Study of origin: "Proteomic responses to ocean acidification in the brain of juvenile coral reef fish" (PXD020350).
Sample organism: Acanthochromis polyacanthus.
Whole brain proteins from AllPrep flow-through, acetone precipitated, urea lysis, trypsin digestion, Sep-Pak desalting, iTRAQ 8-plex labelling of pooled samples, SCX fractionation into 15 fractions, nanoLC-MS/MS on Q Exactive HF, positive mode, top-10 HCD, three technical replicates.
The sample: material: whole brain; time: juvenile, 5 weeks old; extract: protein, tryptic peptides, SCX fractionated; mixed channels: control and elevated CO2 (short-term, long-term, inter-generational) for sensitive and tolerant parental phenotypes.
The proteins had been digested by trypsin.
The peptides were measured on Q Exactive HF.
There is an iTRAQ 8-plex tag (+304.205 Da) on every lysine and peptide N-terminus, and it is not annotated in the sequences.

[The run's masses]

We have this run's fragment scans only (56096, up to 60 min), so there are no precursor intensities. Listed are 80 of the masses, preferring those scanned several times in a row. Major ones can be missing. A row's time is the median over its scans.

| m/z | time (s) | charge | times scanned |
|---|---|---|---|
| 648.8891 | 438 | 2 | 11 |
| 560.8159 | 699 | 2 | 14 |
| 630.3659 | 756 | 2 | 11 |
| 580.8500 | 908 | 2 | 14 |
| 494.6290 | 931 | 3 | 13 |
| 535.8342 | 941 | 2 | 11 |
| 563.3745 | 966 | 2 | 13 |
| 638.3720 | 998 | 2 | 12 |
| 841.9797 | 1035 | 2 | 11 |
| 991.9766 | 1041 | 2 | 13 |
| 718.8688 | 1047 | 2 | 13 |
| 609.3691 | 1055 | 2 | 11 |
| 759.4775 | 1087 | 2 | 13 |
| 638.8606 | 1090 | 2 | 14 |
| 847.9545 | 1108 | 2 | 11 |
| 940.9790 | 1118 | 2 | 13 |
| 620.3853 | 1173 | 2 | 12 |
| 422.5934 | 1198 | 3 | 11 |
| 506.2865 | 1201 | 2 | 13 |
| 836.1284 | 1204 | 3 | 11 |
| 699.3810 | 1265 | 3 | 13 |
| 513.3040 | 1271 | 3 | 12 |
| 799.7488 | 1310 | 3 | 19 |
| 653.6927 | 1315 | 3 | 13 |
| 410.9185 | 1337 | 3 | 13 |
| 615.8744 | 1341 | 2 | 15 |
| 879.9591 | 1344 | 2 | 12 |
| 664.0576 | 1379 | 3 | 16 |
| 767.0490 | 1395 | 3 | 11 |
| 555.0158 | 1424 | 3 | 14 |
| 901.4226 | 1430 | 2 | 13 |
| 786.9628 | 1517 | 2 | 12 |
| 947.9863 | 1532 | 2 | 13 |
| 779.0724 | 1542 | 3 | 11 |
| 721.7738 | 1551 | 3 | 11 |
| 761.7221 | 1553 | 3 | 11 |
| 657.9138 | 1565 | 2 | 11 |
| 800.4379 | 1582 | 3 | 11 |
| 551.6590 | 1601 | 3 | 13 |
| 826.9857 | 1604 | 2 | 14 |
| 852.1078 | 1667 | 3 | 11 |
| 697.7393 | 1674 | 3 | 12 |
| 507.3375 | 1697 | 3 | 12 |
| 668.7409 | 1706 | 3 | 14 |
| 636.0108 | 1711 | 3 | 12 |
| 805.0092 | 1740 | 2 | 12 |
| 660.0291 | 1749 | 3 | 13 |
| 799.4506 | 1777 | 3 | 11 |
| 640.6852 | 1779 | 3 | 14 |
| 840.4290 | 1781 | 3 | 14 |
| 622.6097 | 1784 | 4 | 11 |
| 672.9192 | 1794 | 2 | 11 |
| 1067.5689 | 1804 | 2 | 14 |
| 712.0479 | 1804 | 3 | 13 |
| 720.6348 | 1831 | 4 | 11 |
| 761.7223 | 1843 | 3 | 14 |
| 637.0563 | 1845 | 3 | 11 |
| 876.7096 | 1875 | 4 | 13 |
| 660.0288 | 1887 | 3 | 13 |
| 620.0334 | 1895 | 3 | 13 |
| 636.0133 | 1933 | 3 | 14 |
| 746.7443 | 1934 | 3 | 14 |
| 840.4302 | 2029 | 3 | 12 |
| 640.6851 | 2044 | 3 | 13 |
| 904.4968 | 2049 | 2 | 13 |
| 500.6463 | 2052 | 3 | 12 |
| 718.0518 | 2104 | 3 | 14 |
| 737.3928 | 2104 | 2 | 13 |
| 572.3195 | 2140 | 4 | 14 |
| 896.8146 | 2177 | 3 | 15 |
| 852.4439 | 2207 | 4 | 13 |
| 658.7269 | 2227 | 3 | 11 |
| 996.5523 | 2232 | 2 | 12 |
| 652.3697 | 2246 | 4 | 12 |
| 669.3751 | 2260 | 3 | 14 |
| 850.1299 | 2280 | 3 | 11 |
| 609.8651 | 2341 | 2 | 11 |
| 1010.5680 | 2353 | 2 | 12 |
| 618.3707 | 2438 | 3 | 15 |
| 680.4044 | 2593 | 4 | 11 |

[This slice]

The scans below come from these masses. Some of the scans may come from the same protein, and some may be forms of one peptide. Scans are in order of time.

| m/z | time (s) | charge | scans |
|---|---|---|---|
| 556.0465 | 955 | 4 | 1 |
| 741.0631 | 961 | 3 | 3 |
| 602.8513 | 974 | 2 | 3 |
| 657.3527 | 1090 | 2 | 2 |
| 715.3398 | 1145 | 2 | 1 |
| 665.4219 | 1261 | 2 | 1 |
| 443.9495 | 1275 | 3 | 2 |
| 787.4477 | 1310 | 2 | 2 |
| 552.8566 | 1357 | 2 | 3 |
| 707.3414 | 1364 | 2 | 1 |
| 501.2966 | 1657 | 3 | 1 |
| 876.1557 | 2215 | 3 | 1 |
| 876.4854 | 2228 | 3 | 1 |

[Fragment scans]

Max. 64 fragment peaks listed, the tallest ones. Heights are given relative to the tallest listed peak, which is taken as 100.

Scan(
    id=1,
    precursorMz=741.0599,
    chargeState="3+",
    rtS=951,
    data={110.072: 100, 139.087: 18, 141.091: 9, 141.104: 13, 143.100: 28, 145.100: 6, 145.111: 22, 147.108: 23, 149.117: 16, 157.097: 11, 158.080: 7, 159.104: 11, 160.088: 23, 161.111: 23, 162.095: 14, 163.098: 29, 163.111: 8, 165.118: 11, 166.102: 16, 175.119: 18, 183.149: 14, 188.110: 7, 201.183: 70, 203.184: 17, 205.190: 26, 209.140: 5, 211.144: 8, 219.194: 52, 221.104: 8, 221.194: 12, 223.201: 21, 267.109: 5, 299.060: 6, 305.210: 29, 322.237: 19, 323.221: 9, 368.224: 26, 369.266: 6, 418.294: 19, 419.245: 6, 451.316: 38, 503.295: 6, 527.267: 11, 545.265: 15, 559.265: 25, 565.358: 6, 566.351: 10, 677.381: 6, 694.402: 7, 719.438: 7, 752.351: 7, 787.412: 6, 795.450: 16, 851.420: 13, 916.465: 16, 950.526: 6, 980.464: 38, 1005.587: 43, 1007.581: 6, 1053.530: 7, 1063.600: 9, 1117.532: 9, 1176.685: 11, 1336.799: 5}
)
Possible peptides:
#1 NM[+15.9949]EGVEHVPLTQDK (0.99)
From: Proteasome subunit beta (A0A3Q1FRC7)
Peak assignments:
| m/z | ion |
|---|---|
| 110.072 | H immonium |
| 1005.587 | y6 |
| 980.464 | b6 |
| 451.316 | y1 |
| 305.210 | whole tag |
| 559.265 | b7^2+ |
| 795.450 | y4 |
| 916.465 | b6-64 |
| 851.420 | b5 |
| 566.351 | y2 |
| 1117.532 | b7 |
| 752.351 | b4 |
| 1053.530 | b7-64 |
| 694.402 | y3 |
| 503.295 | y6^2+ |
| 677.381 | y3-17 |

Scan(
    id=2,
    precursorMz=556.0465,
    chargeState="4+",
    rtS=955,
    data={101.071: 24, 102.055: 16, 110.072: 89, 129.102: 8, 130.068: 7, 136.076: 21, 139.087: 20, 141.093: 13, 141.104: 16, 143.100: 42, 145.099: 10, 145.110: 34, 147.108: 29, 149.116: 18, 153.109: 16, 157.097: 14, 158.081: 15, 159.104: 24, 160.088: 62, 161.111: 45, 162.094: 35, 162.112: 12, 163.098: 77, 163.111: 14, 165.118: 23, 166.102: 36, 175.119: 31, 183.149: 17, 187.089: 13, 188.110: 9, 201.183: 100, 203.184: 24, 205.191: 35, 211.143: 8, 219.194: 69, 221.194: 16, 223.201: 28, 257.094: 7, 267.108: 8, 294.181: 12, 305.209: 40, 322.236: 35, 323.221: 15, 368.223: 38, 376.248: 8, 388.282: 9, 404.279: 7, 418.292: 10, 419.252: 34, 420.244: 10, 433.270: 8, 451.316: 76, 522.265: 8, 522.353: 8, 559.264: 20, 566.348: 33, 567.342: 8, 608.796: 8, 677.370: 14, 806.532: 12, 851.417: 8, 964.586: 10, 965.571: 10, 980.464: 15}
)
Same neutral mass as scan 1, at another charge and at about the same time. Shared peaks include scan 1's b5, b6, b7^2+, y1 and y2.
Possible peptides:
#1 NM[+15.9949]EGVEHVPLTQDK (0.99)
From: Proteasome subunit beta (A0A3Q1FRC7)
Peak assignments:
| m/z | ion |
|---|---|
| 110.072 | H immonium |
| 451.316 | y1 |
| 305.209 | whole tag |
| 419.252 | b1 |
| 566.348 | y2 |
| 101.071 | Q immonium |
| 559.264 | b7^2+ |
| 102.055 | E immonium |
| 980.464 | b6 |
| 677.370 | y3-17 |
| 608.796 | b8^2+ |
| 851.417 | b5 |

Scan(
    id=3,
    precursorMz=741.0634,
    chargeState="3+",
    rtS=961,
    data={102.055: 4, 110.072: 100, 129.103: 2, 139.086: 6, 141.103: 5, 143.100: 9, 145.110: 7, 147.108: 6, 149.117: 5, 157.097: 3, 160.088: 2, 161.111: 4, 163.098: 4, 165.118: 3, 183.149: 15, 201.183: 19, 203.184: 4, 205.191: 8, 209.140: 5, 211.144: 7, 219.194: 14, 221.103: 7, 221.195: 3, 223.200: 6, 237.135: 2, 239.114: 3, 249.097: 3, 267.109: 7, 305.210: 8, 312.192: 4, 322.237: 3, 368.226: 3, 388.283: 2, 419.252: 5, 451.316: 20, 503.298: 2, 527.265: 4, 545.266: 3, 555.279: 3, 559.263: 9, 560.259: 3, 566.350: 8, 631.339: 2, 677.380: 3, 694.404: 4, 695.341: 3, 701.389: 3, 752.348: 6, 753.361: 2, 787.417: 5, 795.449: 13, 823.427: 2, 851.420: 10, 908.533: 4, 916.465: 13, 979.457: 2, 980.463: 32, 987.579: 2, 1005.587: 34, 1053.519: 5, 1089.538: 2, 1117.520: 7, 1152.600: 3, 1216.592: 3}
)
The same precursor as scan 1 and at about the same time. Recurring here: scan 1's b7, b7^2+, y1, y2, y3, y4, y6 and y6^2+.
Possible peptides:
#1 NM[+15.9949]EGVEHVPLTQDK (0.99)
From: Proteasome subunit beta (A0A3Q1FRC7)
Peak assignments:
| m/z | ion |
|---|---|
| 110.072 | H immonium |
| 1005.587 | y6 |
| 980.463 | b6 |
| 451.316 | y1 |
| 183.149 | int(PL-28) |
| 916.465 | b6-64 |
| 795.449 | y4 |
| 851.420 | b5 |
| 559.263 | b7^2+ |
| 305.210 | whole tag |
| 566.350 | y2 |
| 211.144 | int(PL) |
| 267.109 | int(EH) |
| 1117.520 | b7 |
| 752.348 | b4 |
| 419.252 | b1 |
| 1053.519 | b7-64 |
| 209.140 | int(HV-28) |
| 694.404 | y3 |
| 908.533 | y5 |
| 102.055 | E immonium |
| 312.192 | int(PLT) |
| 157.097 | int(GV) |
| 239.114 | int(EH-28) |
| 249.097 | int(EH-18) |
| 555.279 | int(PLTQD) |
| 677.380 | y3-17 |
| 695.341 | b3 |
| 1216.592 | b8 |
| 237.135 | int(HV) |
| 129.103 | int(GV-28) |
| 503.298 | y6^2+ |
| 987.579 | y6-18 |
| 823.427 | a5 |

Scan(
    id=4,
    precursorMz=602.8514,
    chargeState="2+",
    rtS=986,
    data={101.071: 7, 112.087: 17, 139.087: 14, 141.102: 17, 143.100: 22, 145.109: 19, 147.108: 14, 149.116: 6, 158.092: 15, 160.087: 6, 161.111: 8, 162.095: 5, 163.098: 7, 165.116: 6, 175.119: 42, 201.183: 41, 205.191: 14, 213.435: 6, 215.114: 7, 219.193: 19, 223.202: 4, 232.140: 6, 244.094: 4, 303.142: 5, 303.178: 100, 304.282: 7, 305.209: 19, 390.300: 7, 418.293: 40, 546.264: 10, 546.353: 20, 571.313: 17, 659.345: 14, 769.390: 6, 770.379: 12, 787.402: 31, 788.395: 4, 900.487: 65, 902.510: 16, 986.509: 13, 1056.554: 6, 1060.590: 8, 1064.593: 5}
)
Possible peptides:
#1 IQLQDAGR (0.99)
From: Mitochondrial glutamate carrier 1 (A0A3Q1FAF4)
Peak assignments:
| m/z | ion |
|---|---|
| 303.178 | y3 |
| 175.119 | y1 |
| 418.293 | b1 |
| 787.402 | y7 |
| 546.353 | b2 |
| 305.209 | whole tag |
| 112.087 | R-17 immonium |
| 902.510 | b5 |
| 158.092 | y1-17 |
| 659.345 | y6 |
| 770.379 | y7-17 |
| 546.264 | y5 |
| 215.114 | y2-17 |
| 390.300 | a1 |
| 101.071 | Q immonium |
| 769.390 | y7-18 |
| 232.140 | y2 |
| 244.094 | int(QD) |

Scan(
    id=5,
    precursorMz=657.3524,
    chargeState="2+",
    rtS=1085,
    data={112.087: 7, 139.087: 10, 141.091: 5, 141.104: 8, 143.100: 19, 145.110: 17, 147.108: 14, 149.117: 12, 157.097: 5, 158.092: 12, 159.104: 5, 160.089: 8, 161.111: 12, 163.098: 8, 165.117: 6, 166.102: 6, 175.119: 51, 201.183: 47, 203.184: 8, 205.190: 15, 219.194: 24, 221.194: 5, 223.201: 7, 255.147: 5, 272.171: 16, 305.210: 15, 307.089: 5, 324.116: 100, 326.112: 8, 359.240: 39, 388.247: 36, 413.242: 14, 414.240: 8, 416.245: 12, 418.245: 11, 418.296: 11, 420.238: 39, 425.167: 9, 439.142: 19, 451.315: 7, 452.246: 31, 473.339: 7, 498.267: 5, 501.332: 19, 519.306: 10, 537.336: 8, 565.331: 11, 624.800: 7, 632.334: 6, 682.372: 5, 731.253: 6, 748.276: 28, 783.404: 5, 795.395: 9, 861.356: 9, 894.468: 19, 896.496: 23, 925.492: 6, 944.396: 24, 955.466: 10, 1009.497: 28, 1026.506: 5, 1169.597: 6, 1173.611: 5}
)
Possible peptides:
#1 DVYTGDALR (0.99)
From: Proteasome subunit beta (A0A3Q1FRC7)
Peak assignments:
| m/z | ion |
|---|---|
| 175.119 | y1 |
| 420.238 | b1 |
| 359.240 | y3 |
| 894.468 | y8 |
| 305.210 | whole tag |
| 158.092 | y1-17 |
| 955.466 | b6 |
| 519.306 | b2 |
| 795.395 | y7 |
| 112.087 | R-17 immonium |
| 632.334 | y6 |
| 682.372 | b3 |
| 1026.506 | b7 |

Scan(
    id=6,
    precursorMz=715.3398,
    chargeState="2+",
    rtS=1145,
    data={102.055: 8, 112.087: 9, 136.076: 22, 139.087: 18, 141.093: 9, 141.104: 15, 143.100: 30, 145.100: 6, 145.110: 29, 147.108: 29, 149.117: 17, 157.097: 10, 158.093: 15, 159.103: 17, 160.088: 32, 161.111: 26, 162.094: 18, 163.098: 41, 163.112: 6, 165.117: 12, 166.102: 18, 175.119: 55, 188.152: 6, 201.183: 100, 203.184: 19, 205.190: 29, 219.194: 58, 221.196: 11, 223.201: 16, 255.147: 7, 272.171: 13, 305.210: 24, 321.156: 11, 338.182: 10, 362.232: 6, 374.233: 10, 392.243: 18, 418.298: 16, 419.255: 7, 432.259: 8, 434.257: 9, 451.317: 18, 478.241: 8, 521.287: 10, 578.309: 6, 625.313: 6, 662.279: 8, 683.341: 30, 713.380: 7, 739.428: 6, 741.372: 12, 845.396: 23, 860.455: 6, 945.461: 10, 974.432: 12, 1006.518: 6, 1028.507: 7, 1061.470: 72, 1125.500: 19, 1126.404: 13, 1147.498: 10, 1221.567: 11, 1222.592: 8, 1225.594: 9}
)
Possible peptides:
#1 SEGYFGM[+15.9949]YR (0.90)
From: Mitochondrial glutamate carrier 1 (A0A3Q1FAF4)
Peak assignments:
| m/z | ion |
|---|---|
| 175.119 | y1 |
| 683.341 | precursor-64^2+ |
| 305.210 | whole tag |
| 845.396 | y7-64 |
| 136.076 | Y immonium |
| 392.243 | b1 |
| 158.093 | y1-17 |
| 974.432 | y8-64 |
| 741.372 | b4 |
| 321.156 | y2-17 |
| 521.287 | b2 |
| 338.182 | y2 |
| 945.461 | b6 |
| 112.087 | R-17 immonium |
| 478.241 | y4-64 |
| 102.055 | E immonium |
| 713.380 | a4 |
| 578.309 | b3 |
| 625.313 | y5-64 |

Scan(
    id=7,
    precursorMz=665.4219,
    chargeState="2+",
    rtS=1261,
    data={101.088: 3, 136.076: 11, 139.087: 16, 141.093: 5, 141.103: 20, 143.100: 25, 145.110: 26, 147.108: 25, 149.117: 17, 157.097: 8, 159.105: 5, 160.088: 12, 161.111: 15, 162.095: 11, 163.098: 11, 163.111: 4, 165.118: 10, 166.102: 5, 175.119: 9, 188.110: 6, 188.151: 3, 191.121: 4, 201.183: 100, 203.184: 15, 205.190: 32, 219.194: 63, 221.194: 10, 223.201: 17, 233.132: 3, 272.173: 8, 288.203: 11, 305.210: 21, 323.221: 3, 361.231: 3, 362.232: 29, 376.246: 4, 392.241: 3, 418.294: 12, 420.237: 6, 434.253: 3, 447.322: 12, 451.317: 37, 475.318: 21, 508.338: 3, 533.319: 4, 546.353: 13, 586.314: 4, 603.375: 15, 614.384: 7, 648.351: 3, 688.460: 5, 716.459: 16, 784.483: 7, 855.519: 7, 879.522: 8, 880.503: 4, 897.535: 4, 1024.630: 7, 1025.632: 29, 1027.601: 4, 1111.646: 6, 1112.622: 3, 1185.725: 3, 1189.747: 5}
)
Possible peptides:
#1 GIAGLYK (0.99)
From: Mitochondrial glutamate carrier 1 (A0A3Q1FAF4)
Peak assignments:
| m/z | ion |
|---|---|
| 451.317 | y1 |
| 362.232 | b1 |
| 305.210 | whole tag |
| 475.318 | b2 |
| 716.459 | b5 |
| 603.375 | b4 |
| 546.353 | b3 |
| 447.322 | a2 |
| 136.076 | Y immonium |
| 879.522 | b6 |
| 614.384 | y2 |
| 855.519 | y5 |
| 784.483 | y4 |
| 688.460 | a5 |

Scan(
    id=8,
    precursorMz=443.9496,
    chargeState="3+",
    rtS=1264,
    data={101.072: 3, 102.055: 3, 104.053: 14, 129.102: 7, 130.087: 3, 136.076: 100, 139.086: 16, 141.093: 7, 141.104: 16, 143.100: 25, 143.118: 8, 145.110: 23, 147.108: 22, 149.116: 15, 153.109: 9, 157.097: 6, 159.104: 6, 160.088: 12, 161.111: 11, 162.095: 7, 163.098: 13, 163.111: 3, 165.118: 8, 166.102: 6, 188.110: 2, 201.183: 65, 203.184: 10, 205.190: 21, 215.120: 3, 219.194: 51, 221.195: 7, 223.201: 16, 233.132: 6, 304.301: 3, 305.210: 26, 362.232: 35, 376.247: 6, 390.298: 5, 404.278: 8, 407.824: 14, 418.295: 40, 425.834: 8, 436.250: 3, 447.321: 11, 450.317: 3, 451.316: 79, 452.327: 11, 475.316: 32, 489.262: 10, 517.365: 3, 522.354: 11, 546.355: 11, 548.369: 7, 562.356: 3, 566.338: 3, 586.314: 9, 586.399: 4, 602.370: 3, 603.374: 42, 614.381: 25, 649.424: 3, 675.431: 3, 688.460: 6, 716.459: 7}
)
The same neutral mass as scan 7, at another charge and at about the same time. Recurring here: scan 7's b1, b2, b3, b4, b5, y1 and y2.
Possible peptides:
#1 GIAGLYK (0.99)
From: Mitochondrial glutamate carrier 1 (A0A3Q1FAF4)
Peak assignments:
| m/z | ion |
|---|---|
| 136.076 | Y immonium |
| 451.316 | y1 |
| 603.374 | b4 |
| 362.232 | b1 |
| 475.316 | b2 |
| 305.210 | whole tag |
| 614.381 | y2 |
| 546.355 | b3 |
| 447.321 | a2 |
| 716.459 | b5 |
| 688.460 | a5 |

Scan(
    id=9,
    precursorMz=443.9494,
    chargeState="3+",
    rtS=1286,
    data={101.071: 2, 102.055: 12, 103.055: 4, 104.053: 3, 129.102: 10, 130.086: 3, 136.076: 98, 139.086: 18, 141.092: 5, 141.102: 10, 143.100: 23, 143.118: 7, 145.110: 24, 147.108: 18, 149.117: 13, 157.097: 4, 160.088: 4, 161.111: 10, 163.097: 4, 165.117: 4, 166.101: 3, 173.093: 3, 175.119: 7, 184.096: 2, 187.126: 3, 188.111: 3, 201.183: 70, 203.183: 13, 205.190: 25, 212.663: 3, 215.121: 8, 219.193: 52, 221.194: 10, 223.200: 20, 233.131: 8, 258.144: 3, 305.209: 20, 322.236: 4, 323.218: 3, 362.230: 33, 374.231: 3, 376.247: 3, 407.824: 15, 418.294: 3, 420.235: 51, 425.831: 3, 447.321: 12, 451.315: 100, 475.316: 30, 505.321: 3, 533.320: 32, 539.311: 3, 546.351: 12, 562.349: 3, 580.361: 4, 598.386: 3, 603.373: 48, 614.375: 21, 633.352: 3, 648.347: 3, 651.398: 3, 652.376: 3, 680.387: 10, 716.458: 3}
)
The same precursor as scan 8 and at about the same time. Shared peaks include that scan's b1, b2, b3, b4, b5, y1 and y2.
Possible peptides:
#1 GIAGLYK (0.98)
From: Mitochondrial glutamate carrier 1 (A0A3Q1FAF4)
Peak assignments:
| m/z | ion |
|---|---|
| 451.315 | y1 |
| 136.076 | Y immonium |
| 603.373 | b4 |
| 362.230 | b1 |
| 475.316 | b2 |
| 614.375 | y2 |
| 305.209 | whole tag |
| 447.321 | a2 |
| 546.351 | b3 |
| 716.458 | b5 |

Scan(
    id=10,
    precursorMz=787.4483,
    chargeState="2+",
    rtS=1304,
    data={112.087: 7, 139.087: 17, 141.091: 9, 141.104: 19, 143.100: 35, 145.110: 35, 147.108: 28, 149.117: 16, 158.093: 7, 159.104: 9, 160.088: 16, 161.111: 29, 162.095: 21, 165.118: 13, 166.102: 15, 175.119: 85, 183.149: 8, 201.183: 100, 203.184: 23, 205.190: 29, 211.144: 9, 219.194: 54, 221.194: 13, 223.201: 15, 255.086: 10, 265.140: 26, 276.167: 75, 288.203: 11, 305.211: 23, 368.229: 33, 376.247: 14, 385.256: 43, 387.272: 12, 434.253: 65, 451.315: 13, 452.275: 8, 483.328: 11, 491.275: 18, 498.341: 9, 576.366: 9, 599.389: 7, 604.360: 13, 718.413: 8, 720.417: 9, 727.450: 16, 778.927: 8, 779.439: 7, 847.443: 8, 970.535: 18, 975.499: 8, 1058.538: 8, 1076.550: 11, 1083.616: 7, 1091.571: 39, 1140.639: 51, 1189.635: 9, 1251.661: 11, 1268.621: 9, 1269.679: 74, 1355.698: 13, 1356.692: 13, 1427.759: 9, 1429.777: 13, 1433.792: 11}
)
Possible peptides:
#1 EGINEQTIPLR (0.99)
From: Proteasome subunit beta (A0A3Q1FRC7)
Peak assignments:
| m/z | ion |
|---|---|
| 175.119 | y1 |
| 1269.679 | b9-17 |
| 434.253 | b1 |
| 1140.639 | y10 |
| 385.256 | y3 |
| 368.229 | y3-17 |
| 305.211 | whole tag |
| 491.275 | b2 |
| 970.535 | y8 |
| 727.450 | y6 |
| 604.360 | b3 |
| 1076.550 | b7 |
| 288.203 | y2 |
| 1189.635 | b8 |
| 498.341 | y4 |
| 576.366 | a3 |
| 847.443 | b5 |
| 778.927 | precursor-17^2+ |
| 1058.538 | b7-18 |
| 975.499 | b6 |
| 718.413 | b4 |
| 158.093 | y1-17 |
| 112.087 | R-17 immonium |
| 1083.616 | y9 |
| 599.389 | y5 |

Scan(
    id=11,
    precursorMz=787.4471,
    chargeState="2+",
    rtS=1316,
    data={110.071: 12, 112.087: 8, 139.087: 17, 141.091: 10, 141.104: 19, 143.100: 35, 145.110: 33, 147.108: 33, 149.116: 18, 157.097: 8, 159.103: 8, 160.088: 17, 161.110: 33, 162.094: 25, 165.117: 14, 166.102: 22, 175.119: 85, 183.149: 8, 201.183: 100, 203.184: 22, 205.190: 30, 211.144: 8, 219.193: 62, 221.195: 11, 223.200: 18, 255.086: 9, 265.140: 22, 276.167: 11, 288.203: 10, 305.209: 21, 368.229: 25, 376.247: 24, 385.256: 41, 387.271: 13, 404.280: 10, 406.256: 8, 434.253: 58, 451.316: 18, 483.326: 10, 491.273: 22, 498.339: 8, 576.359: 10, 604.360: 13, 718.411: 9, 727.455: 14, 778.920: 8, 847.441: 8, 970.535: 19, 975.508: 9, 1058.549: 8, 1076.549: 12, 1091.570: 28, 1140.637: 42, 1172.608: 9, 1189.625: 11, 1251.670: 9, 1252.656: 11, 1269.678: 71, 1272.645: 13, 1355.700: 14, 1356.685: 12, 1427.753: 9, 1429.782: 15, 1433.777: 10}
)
The same precursor as scan 10 and at about the same time. Recurring here: scan 10's b8, y1, y2, y3, y4, y6, y8 and y10.
Possible peptides:
#1 EGINEQTIPLR (0.99)
From: Proteasome subunit beta (A0A3Q1FRC7)
Peak assignments:
| m/z | ion |
|---|---|
| 175.119 | y1 |
| 1269.678 | b9-17 |
| 434.253 | b1 |
| 1140.637 | y10 |
| 385.256 | y3 |
| 368.229 | y3-17 |
| 491.273 | b2 |
| 970.535 | y8 |
| 727.455 | y6 |
| 604.360 | b3 |
| 1076.549 | b7 |
| 1189.625 | b8 |
| 576.359 | a3 |
| 288.203 | y2 |
| 718.411 | b4 |
| 975.508 | b6 |
| 1172.608 | b8-17 |
| 406.256 | a1 |
| 847.441 | b5 |
| 1058.549 | b7-18 |
| 778.920 | precursor-17^2+ |
| 498.339 | y4 |
| 112.087 | R-17 immonium |

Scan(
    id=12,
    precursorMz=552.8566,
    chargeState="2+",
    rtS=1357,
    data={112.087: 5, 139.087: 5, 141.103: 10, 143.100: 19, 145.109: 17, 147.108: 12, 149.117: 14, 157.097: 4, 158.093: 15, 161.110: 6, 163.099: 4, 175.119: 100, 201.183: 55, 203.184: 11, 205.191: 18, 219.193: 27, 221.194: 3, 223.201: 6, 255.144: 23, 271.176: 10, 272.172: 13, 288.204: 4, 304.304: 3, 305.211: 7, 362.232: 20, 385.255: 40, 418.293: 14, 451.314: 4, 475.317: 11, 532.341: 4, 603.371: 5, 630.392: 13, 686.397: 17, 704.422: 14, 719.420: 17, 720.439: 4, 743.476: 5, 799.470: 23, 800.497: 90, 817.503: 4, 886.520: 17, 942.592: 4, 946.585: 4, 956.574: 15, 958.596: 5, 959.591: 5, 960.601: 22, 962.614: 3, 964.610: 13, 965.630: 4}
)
Possible peptides:
#1 GLGATLLR (0.99)
From: Mitochondrial glutamate carrier 1 (A0A3Q1FAF4)
Peak assignments:
| m/z | ion |
|---|---|
| 175.119 | y1 |
| 362.232 | b1 |
| 158.093 | y1-17 |
| 704.422 | b5 |
| 630.392 | y6 |
| 475.317 | b2 |
| 271.176 | y2-17 |
| 305.211 | whole tag |
| 743.476 | y7 |
| 112.087 | R-17 immonium |
| 603.371 | b4 |
| 532.341 | b3 |
| 288.204 | y2 |
| 817.503 | b6 |

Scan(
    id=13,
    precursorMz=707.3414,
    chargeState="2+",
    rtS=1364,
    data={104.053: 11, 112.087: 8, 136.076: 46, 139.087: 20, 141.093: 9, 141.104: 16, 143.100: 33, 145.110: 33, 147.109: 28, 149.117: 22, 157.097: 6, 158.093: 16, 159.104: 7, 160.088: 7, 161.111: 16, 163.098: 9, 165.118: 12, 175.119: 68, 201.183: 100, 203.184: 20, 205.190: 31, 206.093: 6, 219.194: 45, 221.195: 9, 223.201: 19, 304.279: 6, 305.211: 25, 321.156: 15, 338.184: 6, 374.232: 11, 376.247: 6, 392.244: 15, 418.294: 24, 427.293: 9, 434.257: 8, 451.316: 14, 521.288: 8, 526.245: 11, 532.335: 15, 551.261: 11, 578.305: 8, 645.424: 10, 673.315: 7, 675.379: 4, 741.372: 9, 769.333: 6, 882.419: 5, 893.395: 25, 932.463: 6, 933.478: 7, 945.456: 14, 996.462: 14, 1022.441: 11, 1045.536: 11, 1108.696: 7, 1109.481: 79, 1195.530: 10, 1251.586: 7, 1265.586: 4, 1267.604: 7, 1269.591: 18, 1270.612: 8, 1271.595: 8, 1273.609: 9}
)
Relative to scan 6, this peptide measures about 16.00 Da lighter. The peaks in common include that scan's b1, b2, b3, b4, b6, y1 and y2.
Possible peptides:
#1 SEGYFGMYR (0.99)
From: Mitochondrial glutamate carrier 1 (A0A3Q1FAF4)
Peak assignments:
| m/z | ion |
|---|---|
| 175.119 | y1 |
| 136.076 | Y immonium |
| 893.395 | y7 |
| 305.211 | whole tag |
| 158.093 | y1-17 |
| 321.156 | y2-17 |
| 392.244 | b1 |
| 945.456 | b6 |
| 1022.441 | y8 |
| 104.053 | M immonium |
| 526.245 | y4 |
| 741.372 | b4 |
| 578.305 | b3 |
| 112.087 | R-17 immonium |
| 521.288 | b2 |
| 673.315 | y5 |
| 338.184 | y2 |

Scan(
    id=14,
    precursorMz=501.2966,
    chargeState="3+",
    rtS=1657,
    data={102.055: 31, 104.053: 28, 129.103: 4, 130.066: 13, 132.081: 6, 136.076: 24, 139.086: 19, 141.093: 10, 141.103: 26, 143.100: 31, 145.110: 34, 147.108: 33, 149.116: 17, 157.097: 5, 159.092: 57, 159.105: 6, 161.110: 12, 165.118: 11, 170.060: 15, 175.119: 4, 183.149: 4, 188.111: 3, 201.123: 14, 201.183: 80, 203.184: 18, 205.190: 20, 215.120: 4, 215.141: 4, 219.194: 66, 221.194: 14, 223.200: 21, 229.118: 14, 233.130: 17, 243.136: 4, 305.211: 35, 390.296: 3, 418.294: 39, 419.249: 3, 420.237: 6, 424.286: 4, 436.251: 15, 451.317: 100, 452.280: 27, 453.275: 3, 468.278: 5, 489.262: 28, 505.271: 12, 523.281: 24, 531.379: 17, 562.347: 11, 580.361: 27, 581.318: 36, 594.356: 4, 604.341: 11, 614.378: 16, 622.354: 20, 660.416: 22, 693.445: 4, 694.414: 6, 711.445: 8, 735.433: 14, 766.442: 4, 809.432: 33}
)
Possible peptides:
#1 FEIDLEK (0.95)
From: Copper transport protein ATOX1 (A0A3Q1GM31)
Peak assignments:
| m/z | ion |
|---|---|
| 451.317 | y1 |
| 581.318 | b2 |
| 305.211 | whole tag |
| 809.432 | b4 |
| 102.055 | E immonium |
| 452.280 | b1 |
| 580.361 | y2 |
| 562.347 | y2-18 |
| 694.414 | b3 |
| 693.445 | y3 |
| 424.286 | a1 |

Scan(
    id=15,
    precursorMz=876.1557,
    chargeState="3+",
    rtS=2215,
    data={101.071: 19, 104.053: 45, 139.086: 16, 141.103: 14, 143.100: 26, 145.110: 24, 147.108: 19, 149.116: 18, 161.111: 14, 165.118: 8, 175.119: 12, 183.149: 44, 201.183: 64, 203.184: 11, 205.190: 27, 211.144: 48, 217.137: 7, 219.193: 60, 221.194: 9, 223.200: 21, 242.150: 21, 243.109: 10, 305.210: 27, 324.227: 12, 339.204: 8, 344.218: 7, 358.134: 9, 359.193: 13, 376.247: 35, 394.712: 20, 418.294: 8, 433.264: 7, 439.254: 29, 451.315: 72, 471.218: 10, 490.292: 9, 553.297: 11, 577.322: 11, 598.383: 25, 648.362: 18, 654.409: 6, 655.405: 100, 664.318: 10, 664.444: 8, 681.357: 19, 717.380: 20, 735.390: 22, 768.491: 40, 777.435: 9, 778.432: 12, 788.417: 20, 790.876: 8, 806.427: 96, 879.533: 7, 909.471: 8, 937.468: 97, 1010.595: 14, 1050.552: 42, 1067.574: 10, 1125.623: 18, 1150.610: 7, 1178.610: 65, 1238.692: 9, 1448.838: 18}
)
Possible peptides:
#1 AGGSASAMLQPLLDNQIGFK (0.99)
From: Proteasome subunit beta (A0A3Q1FRC7)
Peak assignments:
| m/z | ion |
|---|---|
| 655.405 | y3 |
| 937.468 | b8 |
| 806.427 | b7 |
| 451.315 | y1 |
| 1178.610 | b10 |
| 211.144 | int(PL) |
| 104.053 | M immonium |
| 183.149 | int(PL-28) |
| 1050.552 | b9 |
| 768.491 | y4 |
| 376.247 | b1 |
| 439.254 | int(PLLD) |
| 305.210 | whole tag |
| 598.383 | y2 |
| 735.390 | b6 |
| 242.150 | int(LQ) |
| 717.380 | b6-18 |
| 788.417 | b7-18 |
| 101.071 | Q immonium |
| 681.357 | int(PLLDNQ) |
| 648.362 | b5 |
| 1448.838 | y10 |
| 1125.623 | y7 |
| 1010.595 | y6 |
| 778.432 | a7 |
| 324.227 | int(PLL) |
| 577.322 | b4 |
| 553.297 | int(PLLDN) |
| 243.109 | int(NQ) |
| 471.218 | int(LDNQ) |
| 358.134 | int(DNQ) |
| 490.292 | b3 |
| 1238.692 | y8 |
| 909.471 | a8 |
| 339.204 | int(LQP) |
| 433.264 | b2 |
| 1150.610 | a10 |

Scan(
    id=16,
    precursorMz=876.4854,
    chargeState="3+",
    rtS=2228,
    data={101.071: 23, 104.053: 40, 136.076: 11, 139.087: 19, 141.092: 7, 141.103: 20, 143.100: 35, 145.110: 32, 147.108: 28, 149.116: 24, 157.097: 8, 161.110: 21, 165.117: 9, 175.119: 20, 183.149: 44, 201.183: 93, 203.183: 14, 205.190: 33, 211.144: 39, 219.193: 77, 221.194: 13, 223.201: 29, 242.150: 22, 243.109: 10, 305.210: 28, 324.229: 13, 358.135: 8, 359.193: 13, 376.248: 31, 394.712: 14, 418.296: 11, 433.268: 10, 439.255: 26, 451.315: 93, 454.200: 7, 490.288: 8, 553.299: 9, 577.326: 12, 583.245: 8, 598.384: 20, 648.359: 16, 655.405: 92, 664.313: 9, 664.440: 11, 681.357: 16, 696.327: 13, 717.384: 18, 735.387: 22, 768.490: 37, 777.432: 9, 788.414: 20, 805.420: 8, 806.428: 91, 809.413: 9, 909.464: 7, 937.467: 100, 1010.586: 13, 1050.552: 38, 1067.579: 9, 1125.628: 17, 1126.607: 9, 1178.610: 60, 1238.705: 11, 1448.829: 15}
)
Possible peptides:
#1 AGGSASAMLQPLLDNQIGFK picked at isotope +1 (0.99)
From: Proteasome subunit beta (A0A3Q1FRC7)
Peak assignments:
| m/z | ion |
|---|---|
| 937.467 | b8 |
| 451.315 | y1 |
| 655.405 | y3 |
| 806.428 | b7 |
| 1178.610 | b10 |
| 183.149 | int(PL-28) |
| 104.053 | M immonium |
| 211.144 | int(PL) |
| 1050.552 | b9 |
| 768.490 | y4 |
| 376.248 | b1 |
| 305.210 | whole tag |
| 439.255 | int(PLLD) |
| 101.071 | Q immonium |
| 242.150 | int(LQ) |
| 735.387 | b6 |
| 788.414 | b7-18 |
| 598.384 | y2 |
| 717.384 | b6-18 |
| 1125.628 | y7 |
| 648.359 | b5 |
| 681.357 | int(PLLDNQ) |
| 1448.829 | y10 |
| 1010.586 | y6 |
| 324.229 | int(PLL) |
| 577.326 | b4 |
| 1238.705 | y8 |
| 433.268 | b2 |
| 243.109 | int(NQ) |
| 553.299 | int(PLLDN) |
| 358.135 | int(DNQ) |
| 490.288 | b3 |

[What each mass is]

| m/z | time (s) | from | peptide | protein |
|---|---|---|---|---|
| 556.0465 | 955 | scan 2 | NM[+15.9949]EGVEHVPLTQDK | Proteasome subunit beta (A0A3Q1FRC7) |
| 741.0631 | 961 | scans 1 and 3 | NM[+15.9949]EGVEHVPLTQDK | Proteasome subunit beta (A0A3Q1FRC7) |
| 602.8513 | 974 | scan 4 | IQLQDAGR | Mitochondrial glutamate carrier 1 (A0A3Q1FAF4) |
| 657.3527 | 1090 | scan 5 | DVYTGDALR | Proteasome subunit beta (A0A3Q1FRC7) |
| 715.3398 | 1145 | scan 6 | SEGYFGM[+15.9949]YR | Mitochondrial glutamate carrier 1 (A0A3Q1FAF4) |
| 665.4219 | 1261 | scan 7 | GIAGLYK | Mitochondrial glutamate carrier 1 (A0A3Q1FAF4) |
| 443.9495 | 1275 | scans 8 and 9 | GIAGLYK | Mitochondrial glutamate carrier 1 (A0A3Q1FAF4) |
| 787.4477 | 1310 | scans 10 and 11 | EGINEQTIPLR | Proteasome subunit beta (A0A3Q1FRC7) |
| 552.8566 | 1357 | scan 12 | GLGATLLR | Mitochondrial glutamate carrier 1 (A0A3Q1FAF4) |
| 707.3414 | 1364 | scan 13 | SEGYFGMYR | Mitochondrial glutamate carrier 1 (A0A3Q1FAF4) |
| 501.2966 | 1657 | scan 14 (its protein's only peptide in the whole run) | FEIDLEK | Copper transport protein ATOX1 (A0A3Q1GM31) (rests on one peptide) |
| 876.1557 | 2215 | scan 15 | AGGSASAMLQPLLDNQIGFK | Proteasome subunit beta (A0A3Q1FRC7) |
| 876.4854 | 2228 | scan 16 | AGGSASAMLQPLLDNQIGFK picked at isotope +1 | Proteasome subunit beta (A0A3Q1FRC7) |

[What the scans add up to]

- Scans 1, 2, 3, 5, 10, 11, 15 and 16: 4 peptides of Proteasome subunit beta (A0A3Q1FRC7). These scans cover residues 161-194, 210-218 and 225-235 of its 237 residues.
- Scans 4, 6, 7, 8, 9, 12 and 13: 4 peptides of Mitochondrial glutamate carrier 1 (A0A3Q1FAF4). These scans cover residues 59-67, 128-135 and 171-185 of its 312 residues.